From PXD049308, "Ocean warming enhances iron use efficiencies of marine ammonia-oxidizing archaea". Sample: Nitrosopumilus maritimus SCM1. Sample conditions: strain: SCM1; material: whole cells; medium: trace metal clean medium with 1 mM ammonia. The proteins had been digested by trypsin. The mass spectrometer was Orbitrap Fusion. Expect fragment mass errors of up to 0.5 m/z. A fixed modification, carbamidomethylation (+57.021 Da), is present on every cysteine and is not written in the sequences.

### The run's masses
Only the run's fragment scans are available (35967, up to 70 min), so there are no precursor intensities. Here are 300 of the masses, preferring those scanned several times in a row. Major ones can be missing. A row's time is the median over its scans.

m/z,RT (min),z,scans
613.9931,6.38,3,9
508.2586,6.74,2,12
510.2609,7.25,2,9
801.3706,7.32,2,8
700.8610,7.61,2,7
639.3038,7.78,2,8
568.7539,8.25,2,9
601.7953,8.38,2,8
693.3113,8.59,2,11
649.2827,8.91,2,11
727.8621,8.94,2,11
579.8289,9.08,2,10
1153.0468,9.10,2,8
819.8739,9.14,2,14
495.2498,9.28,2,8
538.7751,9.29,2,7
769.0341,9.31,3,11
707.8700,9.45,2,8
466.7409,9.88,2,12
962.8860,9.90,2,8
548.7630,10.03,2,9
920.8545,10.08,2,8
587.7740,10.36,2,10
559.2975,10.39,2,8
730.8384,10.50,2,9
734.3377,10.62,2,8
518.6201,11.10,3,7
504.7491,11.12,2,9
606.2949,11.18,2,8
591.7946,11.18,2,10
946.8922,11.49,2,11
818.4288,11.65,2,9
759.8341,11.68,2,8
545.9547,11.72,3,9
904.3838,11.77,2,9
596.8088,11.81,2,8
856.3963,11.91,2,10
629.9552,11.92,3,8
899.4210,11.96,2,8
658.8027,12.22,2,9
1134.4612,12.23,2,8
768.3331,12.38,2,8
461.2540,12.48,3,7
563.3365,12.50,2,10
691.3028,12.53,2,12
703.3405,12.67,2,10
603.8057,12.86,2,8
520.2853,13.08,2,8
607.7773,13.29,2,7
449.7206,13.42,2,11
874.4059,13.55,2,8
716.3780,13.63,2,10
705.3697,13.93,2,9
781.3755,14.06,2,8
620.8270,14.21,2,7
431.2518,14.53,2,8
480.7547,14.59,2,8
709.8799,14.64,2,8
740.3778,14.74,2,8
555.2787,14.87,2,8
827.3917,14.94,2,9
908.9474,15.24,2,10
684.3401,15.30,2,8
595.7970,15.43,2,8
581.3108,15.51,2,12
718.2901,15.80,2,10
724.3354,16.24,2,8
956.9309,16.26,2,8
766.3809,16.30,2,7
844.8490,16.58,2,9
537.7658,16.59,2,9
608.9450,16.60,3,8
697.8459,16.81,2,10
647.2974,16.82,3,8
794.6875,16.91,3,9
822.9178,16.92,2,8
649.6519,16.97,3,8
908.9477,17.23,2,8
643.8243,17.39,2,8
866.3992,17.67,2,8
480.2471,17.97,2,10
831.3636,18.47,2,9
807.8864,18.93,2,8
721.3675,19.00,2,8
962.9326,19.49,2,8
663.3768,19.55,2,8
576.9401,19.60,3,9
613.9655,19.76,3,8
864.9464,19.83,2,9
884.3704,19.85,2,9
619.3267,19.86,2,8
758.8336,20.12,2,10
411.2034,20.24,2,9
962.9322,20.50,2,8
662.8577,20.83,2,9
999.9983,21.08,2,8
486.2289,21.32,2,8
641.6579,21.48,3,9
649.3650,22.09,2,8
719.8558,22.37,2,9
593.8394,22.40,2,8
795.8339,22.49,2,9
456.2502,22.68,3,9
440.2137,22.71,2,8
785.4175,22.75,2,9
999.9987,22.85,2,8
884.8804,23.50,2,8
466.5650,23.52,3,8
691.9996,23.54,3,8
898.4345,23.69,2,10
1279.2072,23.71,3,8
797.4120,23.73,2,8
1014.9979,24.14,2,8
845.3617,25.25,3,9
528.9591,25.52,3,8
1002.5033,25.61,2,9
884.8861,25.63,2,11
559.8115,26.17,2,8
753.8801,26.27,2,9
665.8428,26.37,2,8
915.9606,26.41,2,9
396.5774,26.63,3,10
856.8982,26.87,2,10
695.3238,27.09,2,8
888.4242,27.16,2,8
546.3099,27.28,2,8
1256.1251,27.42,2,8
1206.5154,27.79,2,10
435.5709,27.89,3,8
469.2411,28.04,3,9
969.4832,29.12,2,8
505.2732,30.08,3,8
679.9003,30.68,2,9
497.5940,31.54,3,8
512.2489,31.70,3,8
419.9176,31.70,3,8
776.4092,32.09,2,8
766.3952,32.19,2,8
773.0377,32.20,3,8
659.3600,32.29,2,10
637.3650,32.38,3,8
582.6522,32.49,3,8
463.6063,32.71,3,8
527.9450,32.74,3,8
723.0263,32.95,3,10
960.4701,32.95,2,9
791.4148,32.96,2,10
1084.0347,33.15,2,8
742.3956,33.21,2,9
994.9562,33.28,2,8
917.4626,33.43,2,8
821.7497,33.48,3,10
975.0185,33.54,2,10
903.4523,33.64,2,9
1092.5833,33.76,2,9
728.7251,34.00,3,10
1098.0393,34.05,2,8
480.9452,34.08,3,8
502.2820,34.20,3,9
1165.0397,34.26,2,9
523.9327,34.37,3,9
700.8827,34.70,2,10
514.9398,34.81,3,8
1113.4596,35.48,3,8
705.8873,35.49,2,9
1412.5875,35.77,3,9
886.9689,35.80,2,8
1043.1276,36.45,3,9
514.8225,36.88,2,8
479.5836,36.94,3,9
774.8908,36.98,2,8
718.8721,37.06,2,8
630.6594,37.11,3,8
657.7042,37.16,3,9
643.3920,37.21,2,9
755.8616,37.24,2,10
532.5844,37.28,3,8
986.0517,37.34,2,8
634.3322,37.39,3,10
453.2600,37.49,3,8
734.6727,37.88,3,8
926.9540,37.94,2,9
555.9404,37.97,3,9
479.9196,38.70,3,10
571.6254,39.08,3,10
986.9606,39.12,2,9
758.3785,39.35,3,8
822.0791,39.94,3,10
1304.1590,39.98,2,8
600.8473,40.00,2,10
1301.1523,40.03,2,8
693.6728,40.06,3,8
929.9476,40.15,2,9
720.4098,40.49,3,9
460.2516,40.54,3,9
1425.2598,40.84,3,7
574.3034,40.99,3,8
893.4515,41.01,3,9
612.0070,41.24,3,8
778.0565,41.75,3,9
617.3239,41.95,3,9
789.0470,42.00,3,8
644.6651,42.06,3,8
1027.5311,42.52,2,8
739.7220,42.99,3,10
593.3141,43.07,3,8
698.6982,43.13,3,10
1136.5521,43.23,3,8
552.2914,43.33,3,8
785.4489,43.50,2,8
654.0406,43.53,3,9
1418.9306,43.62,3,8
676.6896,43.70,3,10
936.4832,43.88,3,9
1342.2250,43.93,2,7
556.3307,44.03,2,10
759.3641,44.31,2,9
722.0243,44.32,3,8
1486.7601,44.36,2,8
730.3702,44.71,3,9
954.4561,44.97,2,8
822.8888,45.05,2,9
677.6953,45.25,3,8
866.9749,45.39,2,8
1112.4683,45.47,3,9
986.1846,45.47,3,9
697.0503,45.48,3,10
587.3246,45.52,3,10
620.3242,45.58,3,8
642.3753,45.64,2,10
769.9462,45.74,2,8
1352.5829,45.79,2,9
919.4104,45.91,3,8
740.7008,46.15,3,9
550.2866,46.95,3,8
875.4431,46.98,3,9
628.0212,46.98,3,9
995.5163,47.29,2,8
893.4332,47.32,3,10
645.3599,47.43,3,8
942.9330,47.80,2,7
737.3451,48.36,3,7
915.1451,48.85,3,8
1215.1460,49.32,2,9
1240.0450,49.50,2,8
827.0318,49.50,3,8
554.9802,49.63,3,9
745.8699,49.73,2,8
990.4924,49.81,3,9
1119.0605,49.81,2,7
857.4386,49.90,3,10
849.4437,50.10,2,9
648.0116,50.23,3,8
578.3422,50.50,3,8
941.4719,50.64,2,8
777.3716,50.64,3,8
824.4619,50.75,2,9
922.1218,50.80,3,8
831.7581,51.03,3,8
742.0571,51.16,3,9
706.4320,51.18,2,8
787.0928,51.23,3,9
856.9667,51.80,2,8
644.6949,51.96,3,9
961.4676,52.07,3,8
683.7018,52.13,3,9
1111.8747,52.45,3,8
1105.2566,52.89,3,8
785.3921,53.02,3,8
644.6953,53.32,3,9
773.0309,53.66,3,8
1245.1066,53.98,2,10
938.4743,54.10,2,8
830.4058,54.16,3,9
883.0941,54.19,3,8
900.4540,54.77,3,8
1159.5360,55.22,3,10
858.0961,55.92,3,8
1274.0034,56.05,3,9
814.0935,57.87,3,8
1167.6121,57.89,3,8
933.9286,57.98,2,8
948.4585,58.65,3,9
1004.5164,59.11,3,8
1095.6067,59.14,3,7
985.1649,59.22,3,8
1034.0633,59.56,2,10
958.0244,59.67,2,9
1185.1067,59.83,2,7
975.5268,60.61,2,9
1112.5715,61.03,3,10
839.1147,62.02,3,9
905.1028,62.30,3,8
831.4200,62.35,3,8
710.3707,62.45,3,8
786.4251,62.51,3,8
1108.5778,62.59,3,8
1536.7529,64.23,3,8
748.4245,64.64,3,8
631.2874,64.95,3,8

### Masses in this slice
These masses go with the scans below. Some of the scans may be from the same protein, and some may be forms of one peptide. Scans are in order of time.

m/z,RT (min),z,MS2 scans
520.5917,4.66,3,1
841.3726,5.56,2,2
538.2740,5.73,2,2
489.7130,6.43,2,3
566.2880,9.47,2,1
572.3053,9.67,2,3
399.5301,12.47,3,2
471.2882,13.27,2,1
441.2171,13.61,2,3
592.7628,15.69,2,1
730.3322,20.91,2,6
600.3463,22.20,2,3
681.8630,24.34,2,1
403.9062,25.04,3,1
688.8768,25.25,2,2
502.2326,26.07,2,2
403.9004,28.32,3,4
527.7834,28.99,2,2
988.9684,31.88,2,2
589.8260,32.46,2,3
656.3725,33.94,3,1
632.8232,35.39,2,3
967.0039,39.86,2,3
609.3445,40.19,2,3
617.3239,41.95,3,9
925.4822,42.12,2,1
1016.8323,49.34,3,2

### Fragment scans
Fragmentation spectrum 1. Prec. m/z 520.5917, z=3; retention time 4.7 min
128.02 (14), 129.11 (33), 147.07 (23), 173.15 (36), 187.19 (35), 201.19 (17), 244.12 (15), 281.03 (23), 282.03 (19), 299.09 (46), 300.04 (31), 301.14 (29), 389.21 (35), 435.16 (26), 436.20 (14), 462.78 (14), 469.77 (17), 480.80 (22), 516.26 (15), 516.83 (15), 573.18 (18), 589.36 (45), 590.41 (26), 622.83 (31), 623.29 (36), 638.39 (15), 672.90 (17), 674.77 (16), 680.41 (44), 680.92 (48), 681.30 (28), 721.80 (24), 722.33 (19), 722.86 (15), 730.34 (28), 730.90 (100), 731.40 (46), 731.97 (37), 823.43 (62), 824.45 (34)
Plausible peptides:
1) VTDVNAHPHPSNSGK 99%
Fragment annotation:
730.90	y14(2+)
823.43	y8
589.36	y6
680.41	y13(2+)
173.15	a2
623.29	y12(2+)
824.45	y8 iso1
129.11	y1-18
147.07	y1
480.80	y9(2+)
573.18	y11(2+)
201.19	b2
516.26	y10(2+)

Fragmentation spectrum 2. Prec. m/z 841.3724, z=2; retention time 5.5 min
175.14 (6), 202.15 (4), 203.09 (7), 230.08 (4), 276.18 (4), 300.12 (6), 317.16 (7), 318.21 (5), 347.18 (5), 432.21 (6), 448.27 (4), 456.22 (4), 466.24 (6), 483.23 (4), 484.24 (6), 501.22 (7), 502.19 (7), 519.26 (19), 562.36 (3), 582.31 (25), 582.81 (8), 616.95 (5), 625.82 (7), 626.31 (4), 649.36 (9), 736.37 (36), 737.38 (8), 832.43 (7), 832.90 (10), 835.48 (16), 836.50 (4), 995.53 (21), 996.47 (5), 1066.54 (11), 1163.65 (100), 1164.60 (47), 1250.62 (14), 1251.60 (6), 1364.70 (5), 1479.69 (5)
Plausible peptides:
1) TTDNSPACVSSNTAEK 99%
Fragment annotation:
1163.65	y11
1164.60	y11 iso1
736.37	y7
582.31	y11(2+)
995.53	y9
519.26	b5
835.48	y8
1250.62	y12
1066.54	y10
649.36	y6
737.38	y7 iso1
625.82	y12(2+)
501.22	b5-18
203.09	b2
832.43	prec-18(2+)
1251.60	y12 iso1
175.14	a2
300.12	b3-18
432.21	b4
1364.70	y13
318.21	b3
1479.69	y14
996.47	y9 iso1
616.95	y12-18(2+)
347.18	y3
836.50	y8 iso1
276.18	y2
448.27	y4
562.36	y5

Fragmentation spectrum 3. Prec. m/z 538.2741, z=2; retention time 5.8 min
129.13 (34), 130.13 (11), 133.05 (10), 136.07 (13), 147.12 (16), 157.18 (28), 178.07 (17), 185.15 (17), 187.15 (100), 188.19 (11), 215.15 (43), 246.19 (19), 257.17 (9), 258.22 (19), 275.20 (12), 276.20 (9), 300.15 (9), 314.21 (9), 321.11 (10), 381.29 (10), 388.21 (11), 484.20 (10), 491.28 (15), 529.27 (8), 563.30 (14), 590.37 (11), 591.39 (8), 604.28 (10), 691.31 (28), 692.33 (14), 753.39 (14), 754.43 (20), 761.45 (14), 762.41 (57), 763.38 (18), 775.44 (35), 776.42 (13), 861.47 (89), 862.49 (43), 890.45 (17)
Plausible peptides:
1) TIVASNEDAR 99%
Fragment annotation:
187.15	a2
861.47	y8
762.41	y7
215.15	b2
862.49	y8 iso1
691.31	y6
157.18	y1-18
246.19	y2
763.38	y7 iso1
692.33	y6 iso1
604.28	y5
314.21	b3
529.27	prec-18(2+)

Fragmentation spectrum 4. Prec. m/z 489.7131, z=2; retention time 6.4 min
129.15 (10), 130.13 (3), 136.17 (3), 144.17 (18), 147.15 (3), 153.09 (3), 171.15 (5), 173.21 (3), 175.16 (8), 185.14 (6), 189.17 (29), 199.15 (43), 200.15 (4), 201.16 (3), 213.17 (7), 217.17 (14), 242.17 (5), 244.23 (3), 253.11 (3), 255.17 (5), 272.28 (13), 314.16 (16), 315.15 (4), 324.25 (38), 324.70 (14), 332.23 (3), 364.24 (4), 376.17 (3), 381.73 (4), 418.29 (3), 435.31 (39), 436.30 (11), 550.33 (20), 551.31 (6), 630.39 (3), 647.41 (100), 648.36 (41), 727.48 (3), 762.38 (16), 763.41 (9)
Plausible peptides:
1) DTDPDYPR 99%
Fragment annotation:
647.41	y5
199.15	b2-18
648.36	y5 iso1
435.31	y3
324.25	y5(2+)
189.17	a2
550.33	y4
314.16	b3-18
762.38	y6
217.17	b2
272.28	y2
436.30	y3 iso1
763.41	y6 iso1
175.16	y1
551.31	y4 iso1
255.17	y2-17
381.73	y6(2+)
332.23	b3
630.39	y5-17
136.17	immonium Y
418.29	y3-17

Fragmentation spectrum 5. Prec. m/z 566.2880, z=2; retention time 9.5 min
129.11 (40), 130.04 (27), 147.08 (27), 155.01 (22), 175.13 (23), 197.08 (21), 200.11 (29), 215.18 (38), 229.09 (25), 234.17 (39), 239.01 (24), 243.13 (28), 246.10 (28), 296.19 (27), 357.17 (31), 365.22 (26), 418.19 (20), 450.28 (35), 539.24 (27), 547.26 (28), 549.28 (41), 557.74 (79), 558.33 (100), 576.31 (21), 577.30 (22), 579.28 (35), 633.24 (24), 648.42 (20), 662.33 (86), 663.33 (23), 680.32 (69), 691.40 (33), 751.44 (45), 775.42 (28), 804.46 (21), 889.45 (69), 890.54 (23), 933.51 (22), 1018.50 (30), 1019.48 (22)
Plausible peptides:
1) IENIDEATAR 99%
Fragment annotation:
662.33	y6
557.74	prec-18(2+)
889.45	y8
215.18	a2
357.17	b3
1018.50	y9
547.26	y5
775.42	y7
246.10	y2
243.13	b2
229.09	y2-17
175.13	y1
663.33	y6 iso1
890.54	y8 iso1
1019.48	y9 iso1
418.19	y4

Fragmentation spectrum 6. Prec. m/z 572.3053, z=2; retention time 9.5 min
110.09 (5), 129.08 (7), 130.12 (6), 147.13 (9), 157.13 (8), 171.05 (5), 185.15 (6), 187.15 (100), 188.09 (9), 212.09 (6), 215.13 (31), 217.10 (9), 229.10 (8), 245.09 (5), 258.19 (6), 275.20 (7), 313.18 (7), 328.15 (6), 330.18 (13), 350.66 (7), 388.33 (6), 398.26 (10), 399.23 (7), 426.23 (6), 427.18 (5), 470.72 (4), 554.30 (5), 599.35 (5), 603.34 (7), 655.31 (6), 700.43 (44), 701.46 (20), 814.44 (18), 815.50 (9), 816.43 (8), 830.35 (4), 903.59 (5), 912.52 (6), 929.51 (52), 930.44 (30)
Plausible peptides:
1) TLDNPTNIQK 99%
Fragment annotation:
187.15	a2
929.51	y8
700.43	y6
215.13	b2
930.44	y8 iso1
701.46	y6 iso1
814.44	y7
330.18	b3
815.50	y7 iso1
147.13	y1
313.18	b3-17
603.34	y5
275.20	y2
350.66	y6(2+)
129.08	y1-18
912.52	y8-17
258.19	y2-17
388.33	y3
426.23	b4-18

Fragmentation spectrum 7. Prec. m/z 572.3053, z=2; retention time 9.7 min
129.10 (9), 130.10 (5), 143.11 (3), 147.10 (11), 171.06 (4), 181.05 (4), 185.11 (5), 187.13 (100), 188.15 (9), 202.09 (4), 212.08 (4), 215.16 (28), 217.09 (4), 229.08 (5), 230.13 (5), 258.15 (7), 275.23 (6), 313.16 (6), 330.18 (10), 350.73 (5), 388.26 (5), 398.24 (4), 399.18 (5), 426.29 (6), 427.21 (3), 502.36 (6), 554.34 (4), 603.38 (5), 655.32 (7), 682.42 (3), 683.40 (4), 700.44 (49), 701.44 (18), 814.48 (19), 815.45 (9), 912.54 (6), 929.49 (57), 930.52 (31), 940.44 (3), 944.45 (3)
The same precursor as scan 6 and at about the same time. Shared peaks include that scan's y1, y2, y3, y5, y6, y6(2+), y7 and y8.
Plausible peptides:
1) TLDNPTNIQK 99%
Fragment annotation:
187.13	a2
929.49	y8
700.44	y6
930.52	y8 iso1
215.16	b2
814.48	y7
701.44	y6 iso1
147.10	y1
330.18	b3
129.10	y1-18
815.45	y7 iso1
258.15	y2-17
275.23	y2
912.54	y8-17
313.16	b3-17
502.36	y4
426.29	b4-18
388.26	y3
350.73	y6(2+)
603.38	y5
683.40	y6-17
682.42	y6-18

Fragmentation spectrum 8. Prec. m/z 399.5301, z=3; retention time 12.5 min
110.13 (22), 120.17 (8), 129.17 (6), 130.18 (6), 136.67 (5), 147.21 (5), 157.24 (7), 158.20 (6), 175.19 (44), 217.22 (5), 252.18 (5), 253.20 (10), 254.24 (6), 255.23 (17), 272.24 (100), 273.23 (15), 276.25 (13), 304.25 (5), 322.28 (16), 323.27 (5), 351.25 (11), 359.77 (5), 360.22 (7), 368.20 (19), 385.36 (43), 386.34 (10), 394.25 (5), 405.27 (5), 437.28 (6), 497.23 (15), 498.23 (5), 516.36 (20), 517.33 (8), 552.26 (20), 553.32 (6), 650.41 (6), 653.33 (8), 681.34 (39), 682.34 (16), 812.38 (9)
Plausible peptides:
1) AIHDDEMLPR 99%
Fragment annotation:
272.24	y2
175.19	y1
385.36	y3
681.34	b6
110.13	immonium H
516.36	y4
552.26	b5
368.20	y3-17
255.23	y2-17
682.34	b6 iso1
322.28	b3
386.34	y3 iso1
812.38	b7
517.33	y4 iso1
553.32	b5 iso1
437.28	b4
304.25	b3-18
136.67	y2(2+)

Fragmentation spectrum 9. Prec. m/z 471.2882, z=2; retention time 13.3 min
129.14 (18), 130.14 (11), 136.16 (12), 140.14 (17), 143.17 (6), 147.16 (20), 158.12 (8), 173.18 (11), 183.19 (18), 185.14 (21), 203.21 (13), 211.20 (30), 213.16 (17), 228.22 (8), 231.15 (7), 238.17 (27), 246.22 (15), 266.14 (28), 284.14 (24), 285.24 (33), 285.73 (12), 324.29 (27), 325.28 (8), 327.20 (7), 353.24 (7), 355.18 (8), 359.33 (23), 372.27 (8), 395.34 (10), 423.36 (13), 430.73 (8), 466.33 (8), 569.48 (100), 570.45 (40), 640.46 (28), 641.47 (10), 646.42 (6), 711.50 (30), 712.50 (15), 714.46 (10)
Plausible peptides:
1) ETAAPIIVK 99%
Fragment annotation:
569.48	y5
570.45	y5 iso1
285.24	y5(2+)
711.50	y7
640.46	y6
284.14	b3-18
359.33	y3
147.16	y1
129.14	y1-18
213.16	b2-18
712.50	y7 iso1
246.22	y2
203.21	a2
641.47	y6 iso1
228.22	y2-18
355.18	b4-18
231.15	b2

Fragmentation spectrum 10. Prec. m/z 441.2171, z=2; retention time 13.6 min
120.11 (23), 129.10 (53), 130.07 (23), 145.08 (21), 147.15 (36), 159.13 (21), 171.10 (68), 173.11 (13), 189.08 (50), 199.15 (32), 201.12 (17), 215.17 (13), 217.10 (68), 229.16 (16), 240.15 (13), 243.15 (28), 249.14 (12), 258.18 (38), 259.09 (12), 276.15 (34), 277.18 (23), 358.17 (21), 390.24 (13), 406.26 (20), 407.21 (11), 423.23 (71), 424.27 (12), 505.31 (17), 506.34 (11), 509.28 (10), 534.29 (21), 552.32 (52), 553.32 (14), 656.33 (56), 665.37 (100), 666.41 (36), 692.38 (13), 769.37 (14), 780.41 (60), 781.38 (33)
Plausible peptides:
1) TDLEFEK 99%
Fragment annotation:
665.37	y5
423.23	y3
217.10	b2
780.41	y6
129.10	y1-18
552.32	y4
189.08	a2
147.15	y1
666.41	y5 iso1
276.15	y2
781.38	y6 iso1
199.15	b2-18
120.11	immonium F
534.29	y4-18
406.26	y3-17
553.32	y4 iso1
424.27	y3 iso1

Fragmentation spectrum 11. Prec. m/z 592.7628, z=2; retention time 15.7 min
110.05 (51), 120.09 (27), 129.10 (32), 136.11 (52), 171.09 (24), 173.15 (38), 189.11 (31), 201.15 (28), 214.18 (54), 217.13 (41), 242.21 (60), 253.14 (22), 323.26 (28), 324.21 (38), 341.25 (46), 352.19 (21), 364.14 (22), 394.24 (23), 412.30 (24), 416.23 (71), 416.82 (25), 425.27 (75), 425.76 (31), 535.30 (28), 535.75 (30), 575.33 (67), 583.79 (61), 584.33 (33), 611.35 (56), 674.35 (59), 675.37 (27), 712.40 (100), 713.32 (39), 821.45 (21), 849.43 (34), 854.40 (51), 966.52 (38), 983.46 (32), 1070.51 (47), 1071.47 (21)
Plausible peptides:
1) DGYHTFASMR 99%
Fragment annotation:
712.40	y6
425.27	y7(2+)
583.79	prec-18(2+)
611.35	y5
136.11	immonium Y
110.05	immonium H
713.32	y6 iso1
173.15	b2
849.43	y7
535.30	y9(2+)
120.09	immonium F

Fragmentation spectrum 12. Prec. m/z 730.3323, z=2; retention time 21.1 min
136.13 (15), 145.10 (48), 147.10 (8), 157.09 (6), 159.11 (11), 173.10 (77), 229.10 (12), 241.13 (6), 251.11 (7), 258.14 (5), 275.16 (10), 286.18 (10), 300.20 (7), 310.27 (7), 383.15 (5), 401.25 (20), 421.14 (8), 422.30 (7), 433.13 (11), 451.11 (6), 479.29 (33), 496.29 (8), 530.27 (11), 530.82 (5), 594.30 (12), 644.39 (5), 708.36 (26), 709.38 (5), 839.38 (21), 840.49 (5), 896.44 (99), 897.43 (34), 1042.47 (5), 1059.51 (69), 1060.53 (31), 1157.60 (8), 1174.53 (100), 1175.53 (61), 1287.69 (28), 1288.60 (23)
Plausible peptides:
1) TAIDYGMNDGFQK 99%
Fragment annotation:
1174.53	y10
896.44	y8
173.10	b2
1059.51	y9
1175.53	y10 iso1
145.10	a2
897.43	y8 iso1
479.29	y4
1060.53	y9 iso1
1287.69	y11
708.36	y6
1288.60	y11 iso1
839.38	y7
401.25	b4
136.13	immonium Y
594.30	y5
530.27	y9(2+)
286.18	b3
275.16	y2
147.10	y1
422.30	y3
383.15	b4-18
709.38	y6 iso1
840.49	y7 iso1
644.39	y11(2+)
1042.47	y9-17

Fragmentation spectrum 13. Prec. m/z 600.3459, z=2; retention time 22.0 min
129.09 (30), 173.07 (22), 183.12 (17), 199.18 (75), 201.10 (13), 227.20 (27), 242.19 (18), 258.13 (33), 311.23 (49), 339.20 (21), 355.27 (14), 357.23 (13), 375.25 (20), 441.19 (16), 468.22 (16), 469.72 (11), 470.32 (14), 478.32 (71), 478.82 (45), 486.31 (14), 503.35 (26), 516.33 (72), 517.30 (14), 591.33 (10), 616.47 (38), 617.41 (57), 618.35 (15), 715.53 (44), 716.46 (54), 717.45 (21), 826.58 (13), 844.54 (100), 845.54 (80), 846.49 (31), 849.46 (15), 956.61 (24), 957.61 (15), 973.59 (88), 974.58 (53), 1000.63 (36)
Plausible peptides:
1) IIQEVTPIMR 99%
Fragment annotation:
973.59	y8
845.54	y7
199.18	a2
516.33	y4
617.41	y5
716.46	y6
974.58	y8 iso1
846.49	y7 iso1
227.20	b2
956.61	y8-17
717.45	y6 iso1
618.35	y5 iso1
957.61	y8-17 iso1
517.30	y4 iso1
355.27	b3
591.33	prec-18(2+)

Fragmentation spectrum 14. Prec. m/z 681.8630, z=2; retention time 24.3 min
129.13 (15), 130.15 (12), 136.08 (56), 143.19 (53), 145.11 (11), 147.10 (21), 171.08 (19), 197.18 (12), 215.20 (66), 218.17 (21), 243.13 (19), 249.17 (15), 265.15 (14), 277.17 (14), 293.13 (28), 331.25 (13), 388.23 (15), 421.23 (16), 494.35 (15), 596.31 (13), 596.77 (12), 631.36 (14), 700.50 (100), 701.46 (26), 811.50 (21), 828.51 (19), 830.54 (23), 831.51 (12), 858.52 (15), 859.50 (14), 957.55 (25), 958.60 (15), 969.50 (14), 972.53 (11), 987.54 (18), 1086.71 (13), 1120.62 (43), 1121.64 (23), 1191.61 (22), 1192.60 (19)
Plausible peptides:
1) EIYEQPETILK 99%
Fragment annotation:
700.50	y6
215.20	a2
136.08	immonium Y
1120.62	y9
701.46	y6 iso1
957.55	y8
1121.64	y9 iso1
147.10	y1
811.50	y7-17
828.51	y7
243.13	b2
129.13	y1-18
388.23	b3-18
958.60	y8 iso1
972.53	b8-18

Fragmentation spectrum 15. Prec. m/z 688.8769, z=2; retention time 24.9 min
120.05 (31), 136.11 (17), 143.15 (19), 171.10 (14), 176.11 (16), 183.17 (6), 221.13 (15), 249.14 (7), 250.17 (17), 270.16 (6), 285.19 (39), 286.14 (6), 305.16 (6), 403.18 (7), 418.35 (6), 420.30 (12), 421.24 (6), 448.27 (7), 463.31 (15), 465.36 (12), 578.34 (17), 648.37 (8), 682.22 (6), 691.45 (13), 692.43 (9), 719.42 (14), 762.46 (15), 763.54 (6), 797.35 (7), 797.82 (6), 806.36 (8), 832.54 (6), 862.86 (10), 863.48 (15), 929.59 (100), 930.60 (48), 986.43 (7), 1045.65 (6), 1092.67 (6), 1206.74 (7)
Plausible peptides:
1) GINYPIATESALK 99%
Fragment annotation:
929.59	y9
930.60	y9 iso1
285.19	b3
143.15	a2
136.11	immonium Y
171.10	b2
719.42	y7
465.36	y9(2+)
420.30	a4
648.37	y6
1206.74	y11
448.27	b4
1092.67	y10
832.54	y8
418.35	y4

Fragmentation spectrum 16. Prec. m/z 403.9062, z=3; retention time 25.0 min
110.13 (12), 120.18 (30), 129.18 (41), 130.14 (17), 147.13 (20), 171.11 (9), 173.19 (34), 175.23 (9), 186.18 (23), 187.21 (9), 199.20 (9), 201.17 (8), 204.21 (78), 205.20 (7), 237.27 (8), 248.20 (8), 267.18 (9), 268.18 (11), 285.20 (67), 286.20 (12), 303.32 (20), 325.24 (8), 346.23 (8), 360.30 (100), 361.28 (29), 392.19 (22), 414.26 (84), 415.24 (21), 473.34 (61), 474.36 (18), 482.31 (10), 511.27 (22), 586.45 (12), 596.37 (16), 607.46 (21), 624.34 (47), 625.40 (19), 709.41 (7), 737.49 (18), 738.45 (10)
Plausible peptides:
1) FHEPLIIGVGK 99%
Fragment annotation:
360.30	y4
414.26	b3
204.21	y2
285.20	b2
473.34	y5
624.34	b5
129.18	y1-18
120.18	immonium F
361.28	y4 iso1
186.18	y2-18
511.27	b4
415.24	b3 iso1
147.13	y1
303.32	y3
625.40	b5 iso1
474.36	y5 iso1
737.49	b6
110.13	immonium H
586.45	y6
738.45	b6 iso1
267.18	b2-18
237.27	y5(2+)
709.41	a6

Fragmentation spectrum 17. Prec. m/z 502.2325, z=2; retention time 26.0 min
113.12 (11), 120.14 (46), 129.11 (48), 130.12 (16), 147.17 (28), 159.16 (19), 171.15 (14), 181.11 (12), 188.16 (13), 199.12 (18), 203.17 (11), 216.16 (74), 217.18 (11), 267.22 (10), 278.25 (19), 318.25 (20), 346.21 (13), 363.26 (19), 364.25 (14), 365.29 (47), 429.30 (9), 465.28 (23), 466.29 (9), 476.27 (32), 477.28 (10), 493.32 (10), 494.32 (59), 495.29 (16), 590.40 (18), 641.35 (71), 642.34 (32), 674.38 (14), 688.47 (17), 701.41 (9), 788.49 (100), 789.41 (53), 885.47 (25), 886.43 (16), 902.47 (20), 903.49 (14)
Plausible peptides:
1) TNFFESMK 99%
Fragment annotation:
788.49	y6
216.16	b2
641.35	y5
494.32	y4
789.41	y6 iso1
129.11	y1-18
365.29	y3
120.14	immonium F
642.34	y5 iso1
147.17	y1
885.47	y7-17
902.47	y7
278.25	y2
363.26	b3
199.12	b2-17
886.43	y7-17 iso1
495.29	y4 iso1
903.49	y7 iso1
346.21	b3-17
188.16	a2

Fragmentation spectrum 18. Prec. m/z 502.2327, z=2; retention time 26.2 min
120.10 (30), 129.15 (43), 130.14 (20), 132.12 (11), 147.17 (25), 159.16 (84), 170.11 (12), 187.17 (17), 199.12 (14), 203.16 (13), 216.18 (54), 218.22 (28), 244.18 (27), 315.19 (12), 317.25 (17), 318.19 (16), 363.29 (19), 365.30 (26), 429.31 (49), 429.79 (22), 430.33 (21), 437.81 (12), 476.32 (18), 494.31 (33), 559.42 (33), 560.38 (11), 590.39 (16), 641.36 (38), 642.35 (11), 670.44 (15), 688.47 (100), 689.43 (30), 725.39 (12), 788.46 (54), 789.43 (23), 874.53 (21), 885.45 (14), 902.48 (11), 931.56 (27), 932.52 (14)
The same precursor as scan 17 and at about the same time. The peaks in common include scan 17's b2, b3, y1, y3, y4, y5, y6 and y7.
Plausible peptides:
1) TNFFESMK 99%
Fragment annotation:
788.46	y6
216.18	b2
129.15	y1-18
641.36	y5
494.31	y4
120.10	immonium F
365.30	y3
147.17	y1
789.43	y6 iso1
363.29	b3
476.32	y4-18
199.12	b2-17
885.45	y7-17
642.35	y5 iso1
902.48	y7

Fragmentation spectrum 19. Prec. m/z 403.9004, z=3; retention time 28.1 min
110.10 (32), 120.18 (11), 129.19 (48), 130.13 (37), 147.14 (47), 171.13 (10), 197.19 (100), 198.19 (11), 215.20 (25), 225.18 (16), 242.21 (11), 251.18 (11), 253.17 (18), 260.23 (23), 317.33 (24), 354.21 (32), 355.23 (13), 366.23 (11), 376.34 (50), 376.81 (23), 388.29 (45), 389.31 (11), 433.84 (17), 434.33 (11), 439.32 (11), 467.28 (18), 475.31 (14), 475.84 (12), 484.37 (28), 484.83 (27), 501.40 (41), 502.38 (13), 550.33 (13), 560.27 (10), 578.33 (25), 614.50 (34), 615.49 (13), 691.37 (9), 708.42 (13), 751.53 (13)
Plausible peptides:
1) ELTDHILAGLK 99%
Fragment annotation:
376.34	y7(2+)
129.19	y1-18
147.14	y1
388.29	y4
501.40	y5
614.50	y6
110.10	immonium H
484.37	y9(2+) or y5-17
578.33	b5-18
215.20	a2
317.33	y3
260.23	y2
433.84	y8(2+)
225.18	b2-18
615.49	y6 iso1
751.53	y7
502.38	y5 iso1
251.18	y5(2+)
242.21	y2-18
389.31	y4 iso1
691.37	b6-18

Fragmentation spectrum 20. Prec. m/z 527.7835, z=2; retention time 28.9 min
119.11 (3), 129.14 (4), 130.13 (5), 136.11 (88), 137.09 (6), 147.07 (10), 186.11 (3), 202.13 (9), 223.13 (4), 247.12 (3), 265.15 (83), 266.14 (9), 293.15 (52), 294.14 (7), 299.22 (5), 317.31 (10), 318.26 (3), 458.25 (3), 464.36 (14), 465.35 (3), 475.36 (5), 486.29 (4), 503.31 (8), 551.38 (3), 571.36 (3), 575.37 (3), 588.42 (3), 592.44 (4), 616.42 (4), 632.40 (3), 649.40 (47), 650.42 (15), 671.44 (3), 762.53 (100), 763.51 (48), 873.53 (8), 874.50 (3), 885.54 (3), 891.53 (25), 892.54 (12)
Plausible peptides:
1) YELGQFGIK 99%
Fragment annotation:
762.53	y7
265.15	a2
293.15	b2
763.51	y7 iso1
649.40	y6
891.53	y8
650.42	y6 iso1
464.36	y4
892.54	y8 iso1
317.31	y3
147.07	y1
873.53	y8-18
130.13	y1-17
299.22	y3-18
129.14	y1-18
592.44	y5
632.40	y6-17
465.35	y4 iso1
575.37	y5-17

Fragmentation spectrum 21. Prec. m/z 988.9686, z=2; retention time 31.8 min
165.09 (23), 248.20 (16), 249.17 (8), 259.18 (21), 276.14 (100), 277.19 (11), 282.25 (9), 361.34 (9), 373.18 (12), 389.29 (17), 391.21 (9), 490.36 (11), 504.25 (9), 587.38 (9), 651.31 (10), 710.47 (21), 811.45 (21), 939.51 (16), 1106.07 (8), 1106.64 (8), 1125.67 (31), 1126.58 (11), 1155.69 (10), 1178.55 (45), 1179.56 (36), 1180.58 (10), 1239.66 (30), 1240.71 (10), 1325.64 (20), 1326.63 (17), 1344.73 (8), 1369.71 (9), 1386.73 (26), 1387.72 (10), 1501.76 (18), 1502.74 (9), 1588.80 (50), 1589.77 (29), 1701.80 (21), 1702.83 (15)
Plausible peptides:
1) FQISDFNGEQTGYEITK 99%
Fragment annotation:
276.14	b2
1588.80	y14
1125.67	y10
1239.66	y11
1589.77	y14 iso1
1386.73	y12
710.47	y6
259.18	b2-17
811.45	y7
1701.80	y15
1501.76	y13
389.29	b3
248.20	y2 or a2
939.51	y8
1702.83	y15 iso1
1126.58	y10 iso1
490.36	y4
1240.71	y11 iso1
1387.72	y12 iso1
1502.74	y13 iso1
361.34	y3 or a3
1369.71	y12-17

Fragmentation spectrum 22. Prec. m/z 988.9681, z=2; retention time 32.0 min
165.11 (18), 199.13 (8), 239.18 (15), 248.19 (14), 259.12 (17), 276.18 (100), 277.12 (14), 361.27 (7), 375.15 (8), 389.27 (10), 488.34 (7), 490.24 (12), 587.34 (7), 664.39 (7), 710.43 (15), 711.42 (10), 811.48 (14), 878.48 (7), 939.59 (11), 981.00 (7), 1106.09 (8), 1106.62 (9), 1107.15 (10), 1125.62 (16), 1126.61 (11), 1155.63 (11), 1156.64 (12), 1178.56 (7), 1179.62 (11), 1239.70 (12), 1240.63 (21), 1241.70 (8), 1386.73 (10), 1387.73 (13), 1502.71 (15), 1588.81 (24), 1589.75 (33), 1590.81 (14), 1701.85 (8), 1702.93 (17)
Same precursor as scan 21 and at about the same time. Shared peaks include that scan's y4, y6, y7, y8, y10, y11, y12 and y14.
Plausible peptides:
1) FQISDFNGEQTGYEITK 99%
Fragment annotation:
276.18	b2
1588.81	y14
259.12	b2-17
1125.62	y10
710.43	y6
811.48	y7
248.19	y2 or a2
1239.70	y11
490.24	y4
939.59	y8
1126.61	y10 iso1
1386.73	y12
389.27	b3

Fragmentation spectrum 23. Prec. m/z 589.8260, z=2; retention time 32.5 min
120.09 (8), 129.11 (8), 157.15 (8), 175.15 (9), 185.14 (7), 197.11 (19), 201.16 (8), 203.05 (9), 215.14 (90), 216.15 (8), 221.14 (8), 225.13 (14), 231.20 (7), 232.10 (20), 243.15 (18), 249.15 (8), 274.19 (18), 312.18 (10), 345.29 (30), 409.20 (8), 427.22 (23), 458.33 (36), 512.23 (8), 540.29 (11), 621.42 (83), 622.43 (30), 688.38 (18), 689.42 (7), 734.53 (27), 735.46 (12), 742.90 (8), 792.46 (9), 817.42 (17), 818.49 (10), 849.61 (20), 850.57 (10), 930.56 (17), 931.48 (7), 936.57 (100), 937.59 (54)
Plausible peptides:
1) EISDIYILGR 99%
Fragment annotation:
936.57	y8
215.14	a2
621.42	y5
937.59	y8 iso1
458.33	y4
345.29	y3
622.43	y5 iso1
734.53	y6
427.22	b4-18
232.10	y2
849.61	y7
243.15	b2
225.13	b2-18
735.46	y6 iso1
540.29	b5-18
850.57	y7 iso1
312.18	b3-18
175.15	y1
157.15	y1-18

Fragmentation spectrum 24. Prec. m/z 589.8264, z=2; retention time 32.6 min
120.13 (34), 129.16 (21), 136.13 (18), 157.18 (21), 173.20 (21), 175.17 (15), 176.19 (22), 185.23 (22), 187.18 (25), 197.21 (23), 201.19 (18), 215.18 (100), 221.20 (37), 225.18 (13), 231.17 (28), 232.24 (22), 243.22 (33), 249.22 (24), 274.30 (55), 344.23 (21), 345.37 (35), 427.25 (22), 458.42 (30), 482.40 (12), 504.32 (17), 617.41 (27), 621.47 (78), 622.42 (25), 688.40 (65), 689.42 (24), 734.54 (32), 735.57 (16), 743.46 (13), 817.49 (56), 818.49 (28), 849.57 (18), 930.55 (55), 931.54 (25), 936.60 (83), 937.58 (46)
Same precursor as scan 23 and at about the same time. Recurring here: scan 23's y1, y2, y3, y4, y5, y6, y7 and y8.
Plausible peptides:
1) EISDIYILGR 99%
Fragment annotation:
215.18	a2
936.60	y8
621.47	y5
937.58	y8 iso1
345.37	y3
243.22	b2
734.54	y6
458.42	y4
622.42	y5 iso1
427.25	b4-18
232.24	y2
157.18	y1-18
849.57	y7
136.13	immonium Y
735.57	y6 iso1
175.17	y1
225.18	b2-18

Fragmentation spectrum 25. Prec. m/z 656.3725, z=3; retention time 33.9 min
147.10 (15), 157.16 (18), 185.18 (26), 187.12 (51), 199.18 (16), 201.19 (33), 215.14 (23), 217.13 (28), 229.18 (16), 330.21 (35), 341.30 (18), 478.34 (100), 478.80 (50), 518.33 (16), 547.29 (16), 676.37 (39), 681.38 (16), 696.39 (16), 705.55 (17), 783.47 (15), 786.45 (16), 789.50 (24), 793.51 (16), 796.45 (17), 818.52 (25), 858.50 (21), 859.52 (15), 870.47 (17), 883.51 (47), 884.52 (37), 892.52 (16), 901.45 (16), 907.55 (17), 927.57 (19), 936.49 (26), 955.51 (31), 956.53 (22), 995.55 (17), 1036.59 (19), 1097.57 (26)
Plausible peptides:
1) IAIVHNGIIENFEELKK 99%
Fragment annotation:
478.80	y12(3+)
185.18	b2
818.52	b8
1036.59	y8
927.57	y16(2+)
157.16	a2
907.55	y7
705.55	b7
793.51	y6
147.10	y1

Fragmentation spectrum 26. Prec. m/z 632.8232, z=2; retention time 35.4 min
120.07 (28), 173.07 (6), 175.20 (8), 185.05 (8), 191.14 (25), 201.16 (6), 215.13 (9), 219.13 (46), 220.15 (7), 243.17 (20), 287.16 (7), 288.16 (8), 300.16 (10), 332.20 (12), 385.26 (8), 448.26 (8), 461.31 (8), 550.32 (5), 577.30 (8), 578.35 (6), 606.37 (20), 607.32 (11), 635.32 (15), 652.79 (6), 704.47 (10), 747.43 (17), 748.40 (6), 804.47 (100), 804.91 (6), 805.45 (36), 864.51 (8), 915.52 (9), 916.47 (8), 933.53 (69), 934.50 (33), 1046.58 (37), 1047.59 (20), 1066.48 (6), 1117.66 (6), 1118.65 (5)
Plausible peptides:
1) FALEGLGECLR 99%
Fragment annotation:
804.47	y7
933.53	y8
219.13	b2
1046.58	y9
934.50	y8 iso1
191.14	a2
1047.59	y9 iso1
747.43	y6
332.20	b3
915.52	y8-18
448.26	y3
577.30	y4
175.20	y1
461.31	b4
288.16	y2
748.40	y6 iso1
201.16	b2-18
1117.66	y10
550.32	y10-18(2+)

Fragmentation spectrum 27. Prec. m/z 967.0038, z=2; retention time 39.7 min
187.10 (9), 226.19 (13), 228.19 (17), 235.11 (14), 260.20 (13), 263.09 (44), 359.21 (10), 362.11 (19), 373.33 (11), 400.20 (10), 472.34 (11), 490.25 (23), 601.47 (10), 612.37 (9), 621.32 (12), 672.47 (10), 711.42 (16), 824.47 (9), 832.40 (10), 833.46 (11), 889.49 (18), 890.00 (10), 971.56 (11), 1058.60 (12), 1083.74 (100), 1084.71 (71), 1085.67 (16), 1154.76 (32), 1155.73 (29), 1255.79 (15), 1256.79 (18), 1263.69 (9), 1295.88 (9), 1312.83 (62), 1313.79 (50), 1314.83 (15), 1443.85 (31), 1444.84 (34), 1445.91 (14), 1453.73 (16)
Plausible peptides:
1) MMVQMGTAPSQVAEVIIK 99%
Fragment annotation:
1083.74	y10
1084.71	y10 iso1
1312.83	y13
1313.79	y13 iso1
263.09	b2
1444.84	y14 iso1
1154.76	y11
1443.85	y14
1155.73	y11 iso1
490.25	b4
362.11	b3
1255.79	y12
235.11	a2
260.20	y2
621.32	b5
833.46	b8-17
373.33	y3
472.34	y4 or b4-18
832.40	b8-18
601.47	y5
672.47	y6

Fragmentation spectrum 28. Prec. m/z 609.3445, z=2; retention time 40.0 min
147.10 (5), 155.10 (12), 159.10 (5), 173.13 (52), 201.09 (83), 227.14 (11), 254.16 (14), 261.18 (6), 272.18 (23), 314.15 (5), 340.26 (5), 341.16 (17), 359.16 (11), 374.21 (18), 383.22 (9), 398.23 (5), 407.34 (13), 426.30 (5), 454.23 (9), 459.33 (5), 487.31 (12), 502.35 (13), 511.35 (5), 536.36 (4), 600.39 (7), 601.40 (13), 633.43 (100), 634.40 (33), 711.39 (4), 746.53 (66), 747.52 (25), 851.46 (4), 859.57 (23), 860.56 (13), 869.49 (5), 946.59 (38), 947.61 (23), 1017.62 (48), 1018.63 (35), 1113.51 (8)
Plausible peptides:
1) AEASILPEFLK 99%
Fragment annotation:
633.43	y5
201.09	b2
746.53	y6
173.13	a2
1017.62	y9
946.59	y8
1018.63	y9 iso1
634.40	y5 iso1
747.52	y6 iso1
272.18	b3
859.57	y7
947.61	y8 iso1
374.21	y6(2+)
341.16	b4-18
254.16	b3-18
860.56	y7 iso1
407.34	y3
359.16	b4
454.23	b5-18
600.39	prec-18(2+)
147.10	y1
536.36	y4

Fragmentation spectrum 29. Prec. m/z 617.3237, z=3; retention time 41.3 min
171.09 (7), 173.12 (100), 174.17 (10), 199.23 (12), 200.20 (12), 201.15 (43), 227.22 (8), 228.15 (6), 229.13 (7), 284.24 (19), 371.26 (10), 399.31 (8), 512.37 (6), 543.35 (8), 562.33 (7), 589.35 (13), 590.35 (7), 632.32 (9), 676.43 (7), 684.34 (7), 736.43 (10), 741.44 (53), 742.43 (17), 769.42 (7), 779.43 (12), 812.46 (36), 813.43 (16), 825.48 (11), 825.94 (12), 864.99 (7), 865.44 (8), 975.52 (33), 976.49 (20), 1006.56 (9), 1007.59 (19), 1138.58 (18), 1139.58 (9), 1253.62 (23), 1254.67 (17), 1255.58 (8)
Plausible peptides:
1) TVLGLLDYYAPTHAGMK 99%
Fragment annotation:
173.12	a2
741.44	y7
201.15	b2
812.46	y8
975.52	y9
1253.62	y11
976.49	y9 iso1
1138.58	y10
1254.67	y11 iso1
742.43	y7 iso1
813.43	y8 iso1
825.48	y15(2+)
371.26	b4
1139.58	y10 iso1
543.35	y5

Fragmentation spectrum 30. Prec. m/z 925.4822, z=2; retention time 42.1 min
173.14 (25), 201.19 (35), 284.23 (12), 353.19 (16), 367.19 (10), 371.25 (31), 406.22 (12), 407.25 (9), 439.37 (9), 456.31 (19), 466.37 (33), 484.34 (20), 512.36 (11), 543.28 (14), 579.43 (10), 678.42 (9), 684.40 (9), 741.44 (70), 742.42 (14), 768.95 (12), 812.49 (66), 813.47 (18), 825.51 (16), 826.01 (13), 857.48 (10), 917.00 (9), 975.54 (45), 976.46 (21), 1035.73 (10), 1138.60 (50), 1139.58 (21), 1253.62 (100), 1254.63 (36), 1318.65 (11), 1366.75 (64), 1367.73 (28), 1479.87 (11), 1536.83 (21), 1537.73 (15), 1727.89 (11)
Same neutral mass as scan 29, at another charge. Recurring here: that scan's b4, y5, y7, y8, y9, y10, y11 and y15(2+).
Plausible peptides:
1) TVLGLLDYYAPTHAGMK 99%
Fragment annotation:
1253.62	y11
741.44	y7
812.49	y8
1366.75	y12
1138.60	y10
975.54	y9
1254.63	y11 iso1
201.19	b2
466.37	b5-18
371.25	b4
1367.73	y12 iso1
173.14	a2
976.46	y9 iso1
1536.83	y14
1139.58	y10 iso1
484.34	b5
456.31	a5
813.47	y8 iso1
353.19	b4-18
825.51	y15(2+)
1537.73	y14 iso1
742.42	y7 iso1
543.28	y5
406.22	y4
768.95	y14(2+)
1479.87	y13
579.43	b6-18
857.48	b8-18

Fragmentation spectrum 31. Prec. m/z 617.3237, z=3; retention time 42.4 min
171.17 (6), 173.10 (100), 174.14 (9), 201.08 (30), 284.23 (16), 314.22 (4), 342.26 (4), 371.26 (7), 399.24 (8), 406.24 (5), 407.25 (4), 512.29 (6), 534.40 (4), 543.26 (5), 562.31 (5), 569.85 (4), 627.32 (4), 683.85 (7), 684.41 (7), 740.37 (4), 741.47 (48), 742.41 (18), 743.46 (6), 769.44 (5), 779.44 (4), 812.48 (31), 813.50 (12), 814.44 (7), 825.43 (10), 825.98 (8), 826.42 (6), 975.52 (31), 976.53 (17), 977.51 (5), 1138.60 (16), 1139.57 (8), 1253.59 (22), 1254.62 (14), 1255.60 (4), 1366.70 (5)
The same precursor as scan 29. Recurring here: that scan's b4, y5, y7, y8, y9, y10, y11 and y15(2+).
Plausible peptides:
1) TVLGLLDYYAPTHAGMK 99%
Fragment annotation:
173.10	a2
741.47	y7
812.48	y8
975.52	y9
201.08	b2
1253.59	y11
742.41	y7 iso1
976.53	y9 iso1
1138.60	y10
1254.62	y11 iso1
813.50	y8 iso1
825.43	y15(2+)
1139.57	y10 iso1
371.26	b4
683.85	y12(2+)
406.24	y4
543.26	y5
1366.70	y12
740.37	y13(2+)
569.85	y10(2+)
314.22	b3

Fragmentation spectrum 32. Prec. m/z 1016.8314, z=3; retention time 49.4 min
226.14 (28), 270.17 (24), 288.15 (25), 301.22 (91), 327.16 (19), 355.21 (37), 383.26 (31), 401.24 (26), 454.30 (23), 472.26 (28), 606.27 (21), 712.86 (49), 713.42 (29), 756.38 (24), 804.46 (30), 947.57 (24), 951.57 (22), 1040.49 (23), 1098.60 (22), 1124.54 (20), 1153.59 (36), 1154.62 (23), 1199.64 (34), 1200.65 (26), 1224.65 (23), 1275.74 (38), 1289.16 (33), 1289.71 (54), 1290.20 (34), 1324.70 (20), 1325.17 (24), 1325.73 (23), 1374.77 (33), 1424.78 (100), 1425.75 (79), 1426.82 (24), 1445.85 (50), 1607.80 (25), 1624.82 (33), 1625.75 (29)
Plausible peptides:
1) ETGIAPSTSHSEWQLPQTFFFNELPGK 90%
Fragment annotation:
1424.78	y12
301.22	y3
1425.75	y12 iso1
712.86	y12(2+)
1199.64	y10
1374.77	b24(2+)
1289.16	y22(2+)
1624.82	b15
383.26	b4-18
804.46	y7
1625.75	b15 iso1
472.26	b5
401.24	b4
1200.65	y10 iso1
288.15	b3
1607.80	b15-17
756.38	b14(2+)
270.17	b3-18
1040.49	a11 or b19-18(2+)
454.30	b5-18
1098.60	y9
951.57	y8
1324.70	y23(2+)

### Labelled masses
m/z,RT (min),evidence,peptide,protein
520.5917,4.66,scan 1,VTDVNAHPHPSNSGK,Glutamine--fructose-6-phosphate aminotransferase [isomerizing] (A9A435)
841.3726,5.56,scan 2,TTDNSPACVSSNTAEK,Uncharacterized protein (A9A5P0)
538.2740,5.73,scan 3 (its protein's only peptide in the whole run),TIVASNEDAR,DSBA oxidoreductase (A9A5L4) (rests on one peptide)
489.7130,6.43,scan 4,DTDPDYPR,Glutamine--fructose-6-phosphate aminotransferase [isomerizing] (A9A435)
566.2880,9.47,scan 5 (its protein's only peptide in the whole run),IENIDEATAR,Chromosome segregation and condensation protein ScpB (A9A204) (rests on one peptide)
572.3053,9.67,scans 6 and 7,TLDNPTNIQK,Glutamine--fructose-6-phosphate aminotransferase [isomerizing] (A9A435)
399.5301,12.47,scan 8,AIHDDEMLPR,Short-chain dehydrogenase/reductase SDR (A9A2H8)
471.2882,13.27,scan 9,ETAAPIIVK,Glutamine--fructose-6-phosphate aminotransferase [isomerizing] (A9A435)
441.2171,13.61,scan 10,TDLEFEK,Short-chain dehydrogenase/reductase SDR (A9A2H8)
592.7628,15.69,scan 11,DGYHTFASMR,Short-chain dehydrogenase/reductase SDR (A9A2H8)
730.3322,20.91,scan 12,TAIDYGMNDGFQK,"Proton-translocating NADH-quinone oxidoreductase, chain L (A9A3Z7)"
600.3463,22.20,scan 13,IIQEVTPIMR,Short-chain dehydrogenase/reductase SDR (A9A2H8)
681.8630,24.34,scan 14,EIYEQPETILK,Glutamine--fructose-6-phosphate aminotransferase [isomerizing] (A9A435)
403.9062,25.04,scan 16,FHEPLIIGVGK,Glutamine--fructose-6-phosphate aminotransferase [isomerizing] (A9A435)
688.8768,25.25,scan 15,GINYPIATESALK,Glutamine--fructose-6-phosphate aminotransferase [isomerizing] (A9A435)
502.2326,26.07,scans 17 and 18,TNFFESMK,Short-chain dehydrogenase/reductase SDR (A9A2H8)
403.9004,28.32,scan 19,ELTDHILAGLK,Short-chain dehydrogenase/reductase SDR (A9A2H8)
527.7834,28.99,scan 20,YELGQFGIK,Short-chain dehydrogenase/reductase SDR (A9A2H8)
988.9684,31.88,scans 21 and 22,FQISDFNGEQTGYEITK,Glutamine--fructose-6-phosphate aminotransferase [isomerizing] (A9A435)
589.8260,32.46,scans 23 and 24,EISDIYILGR,Glutamine--fructose-6-phosphate aminotransferase [isomerizing] (A9A435)
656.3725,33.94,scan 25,IAIVHNGIIENFEELKK,Glutamine--fructose-6-phosphate aminotransferase [isomerizing] (A9A435)
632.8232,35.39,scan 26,FALEGLGECLR,Short-chain dehydrogenase/reductase SDR (A9A2H8)
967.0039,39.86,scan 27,MMVQMGTAPSQVAEVIIK,Short-chain dehydrogenase/reductase SDR (A9A2H8)
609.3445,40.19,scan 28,AEASILPEFLK,"Proton-translocating NADH-quinone oxidoreductase, chain L (A9A3Z7)"
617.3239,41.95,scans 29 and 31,TVLGLLDYYAPTHAGMK,"Proton-translocating NADH-quinone oxidoreductase, chain L (A9A3Z7)"
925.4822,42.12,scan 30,TVLGLLDYYAPTHAGMK,"Proton-translocating NADH-quinone oxidoreductase, chain L (A9A3Z7)"
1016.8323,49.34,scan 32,ETGIAPSTSHSEWQLPQTFFFNELPGK,Uncharacterized protein (A9A5P0)

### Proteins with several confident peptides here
- Scans 1, 4, 6, 7, 9, 14, 15, 16, 21, 22, 23, 24 and 25: 10 peptides of Glutamine--fructose-6-phosphate aminotransferase [isomerizing] (Nmar_0323, A9A435). These scans cover residues 11-19, 80-111, 174-184, 219-235, 255-265, 429-438, 445-467 and 570-577 of its 586 residues.
- Scans 2 and 32: 2 peptides of Uncharacterized protein (Nmar_1149, A9A5P0). These scans cover residues 108-134 and 205-220 of its 229 residues.
- Scans 8, 10, 11, 13, 17, 18, 19, 20, 26 and 27: 9 peptides of Short-chain dehydrogenase/reductase SDR (Nmar_1321, A9A2H8). These scans cover residues 25-34, 117-126, 156-175, 186-193, 205-243 and 261-267 of its 276 residues.
- Scans 12, 28, 29, 30 and 31: 3 peptides of Proton-translocating NADH-quinone oxidoreductase, chain L (Nmar_0285, A9A3Z7). These scans cover residues 179-195, 552-562 and 643-655 of its 692 residues.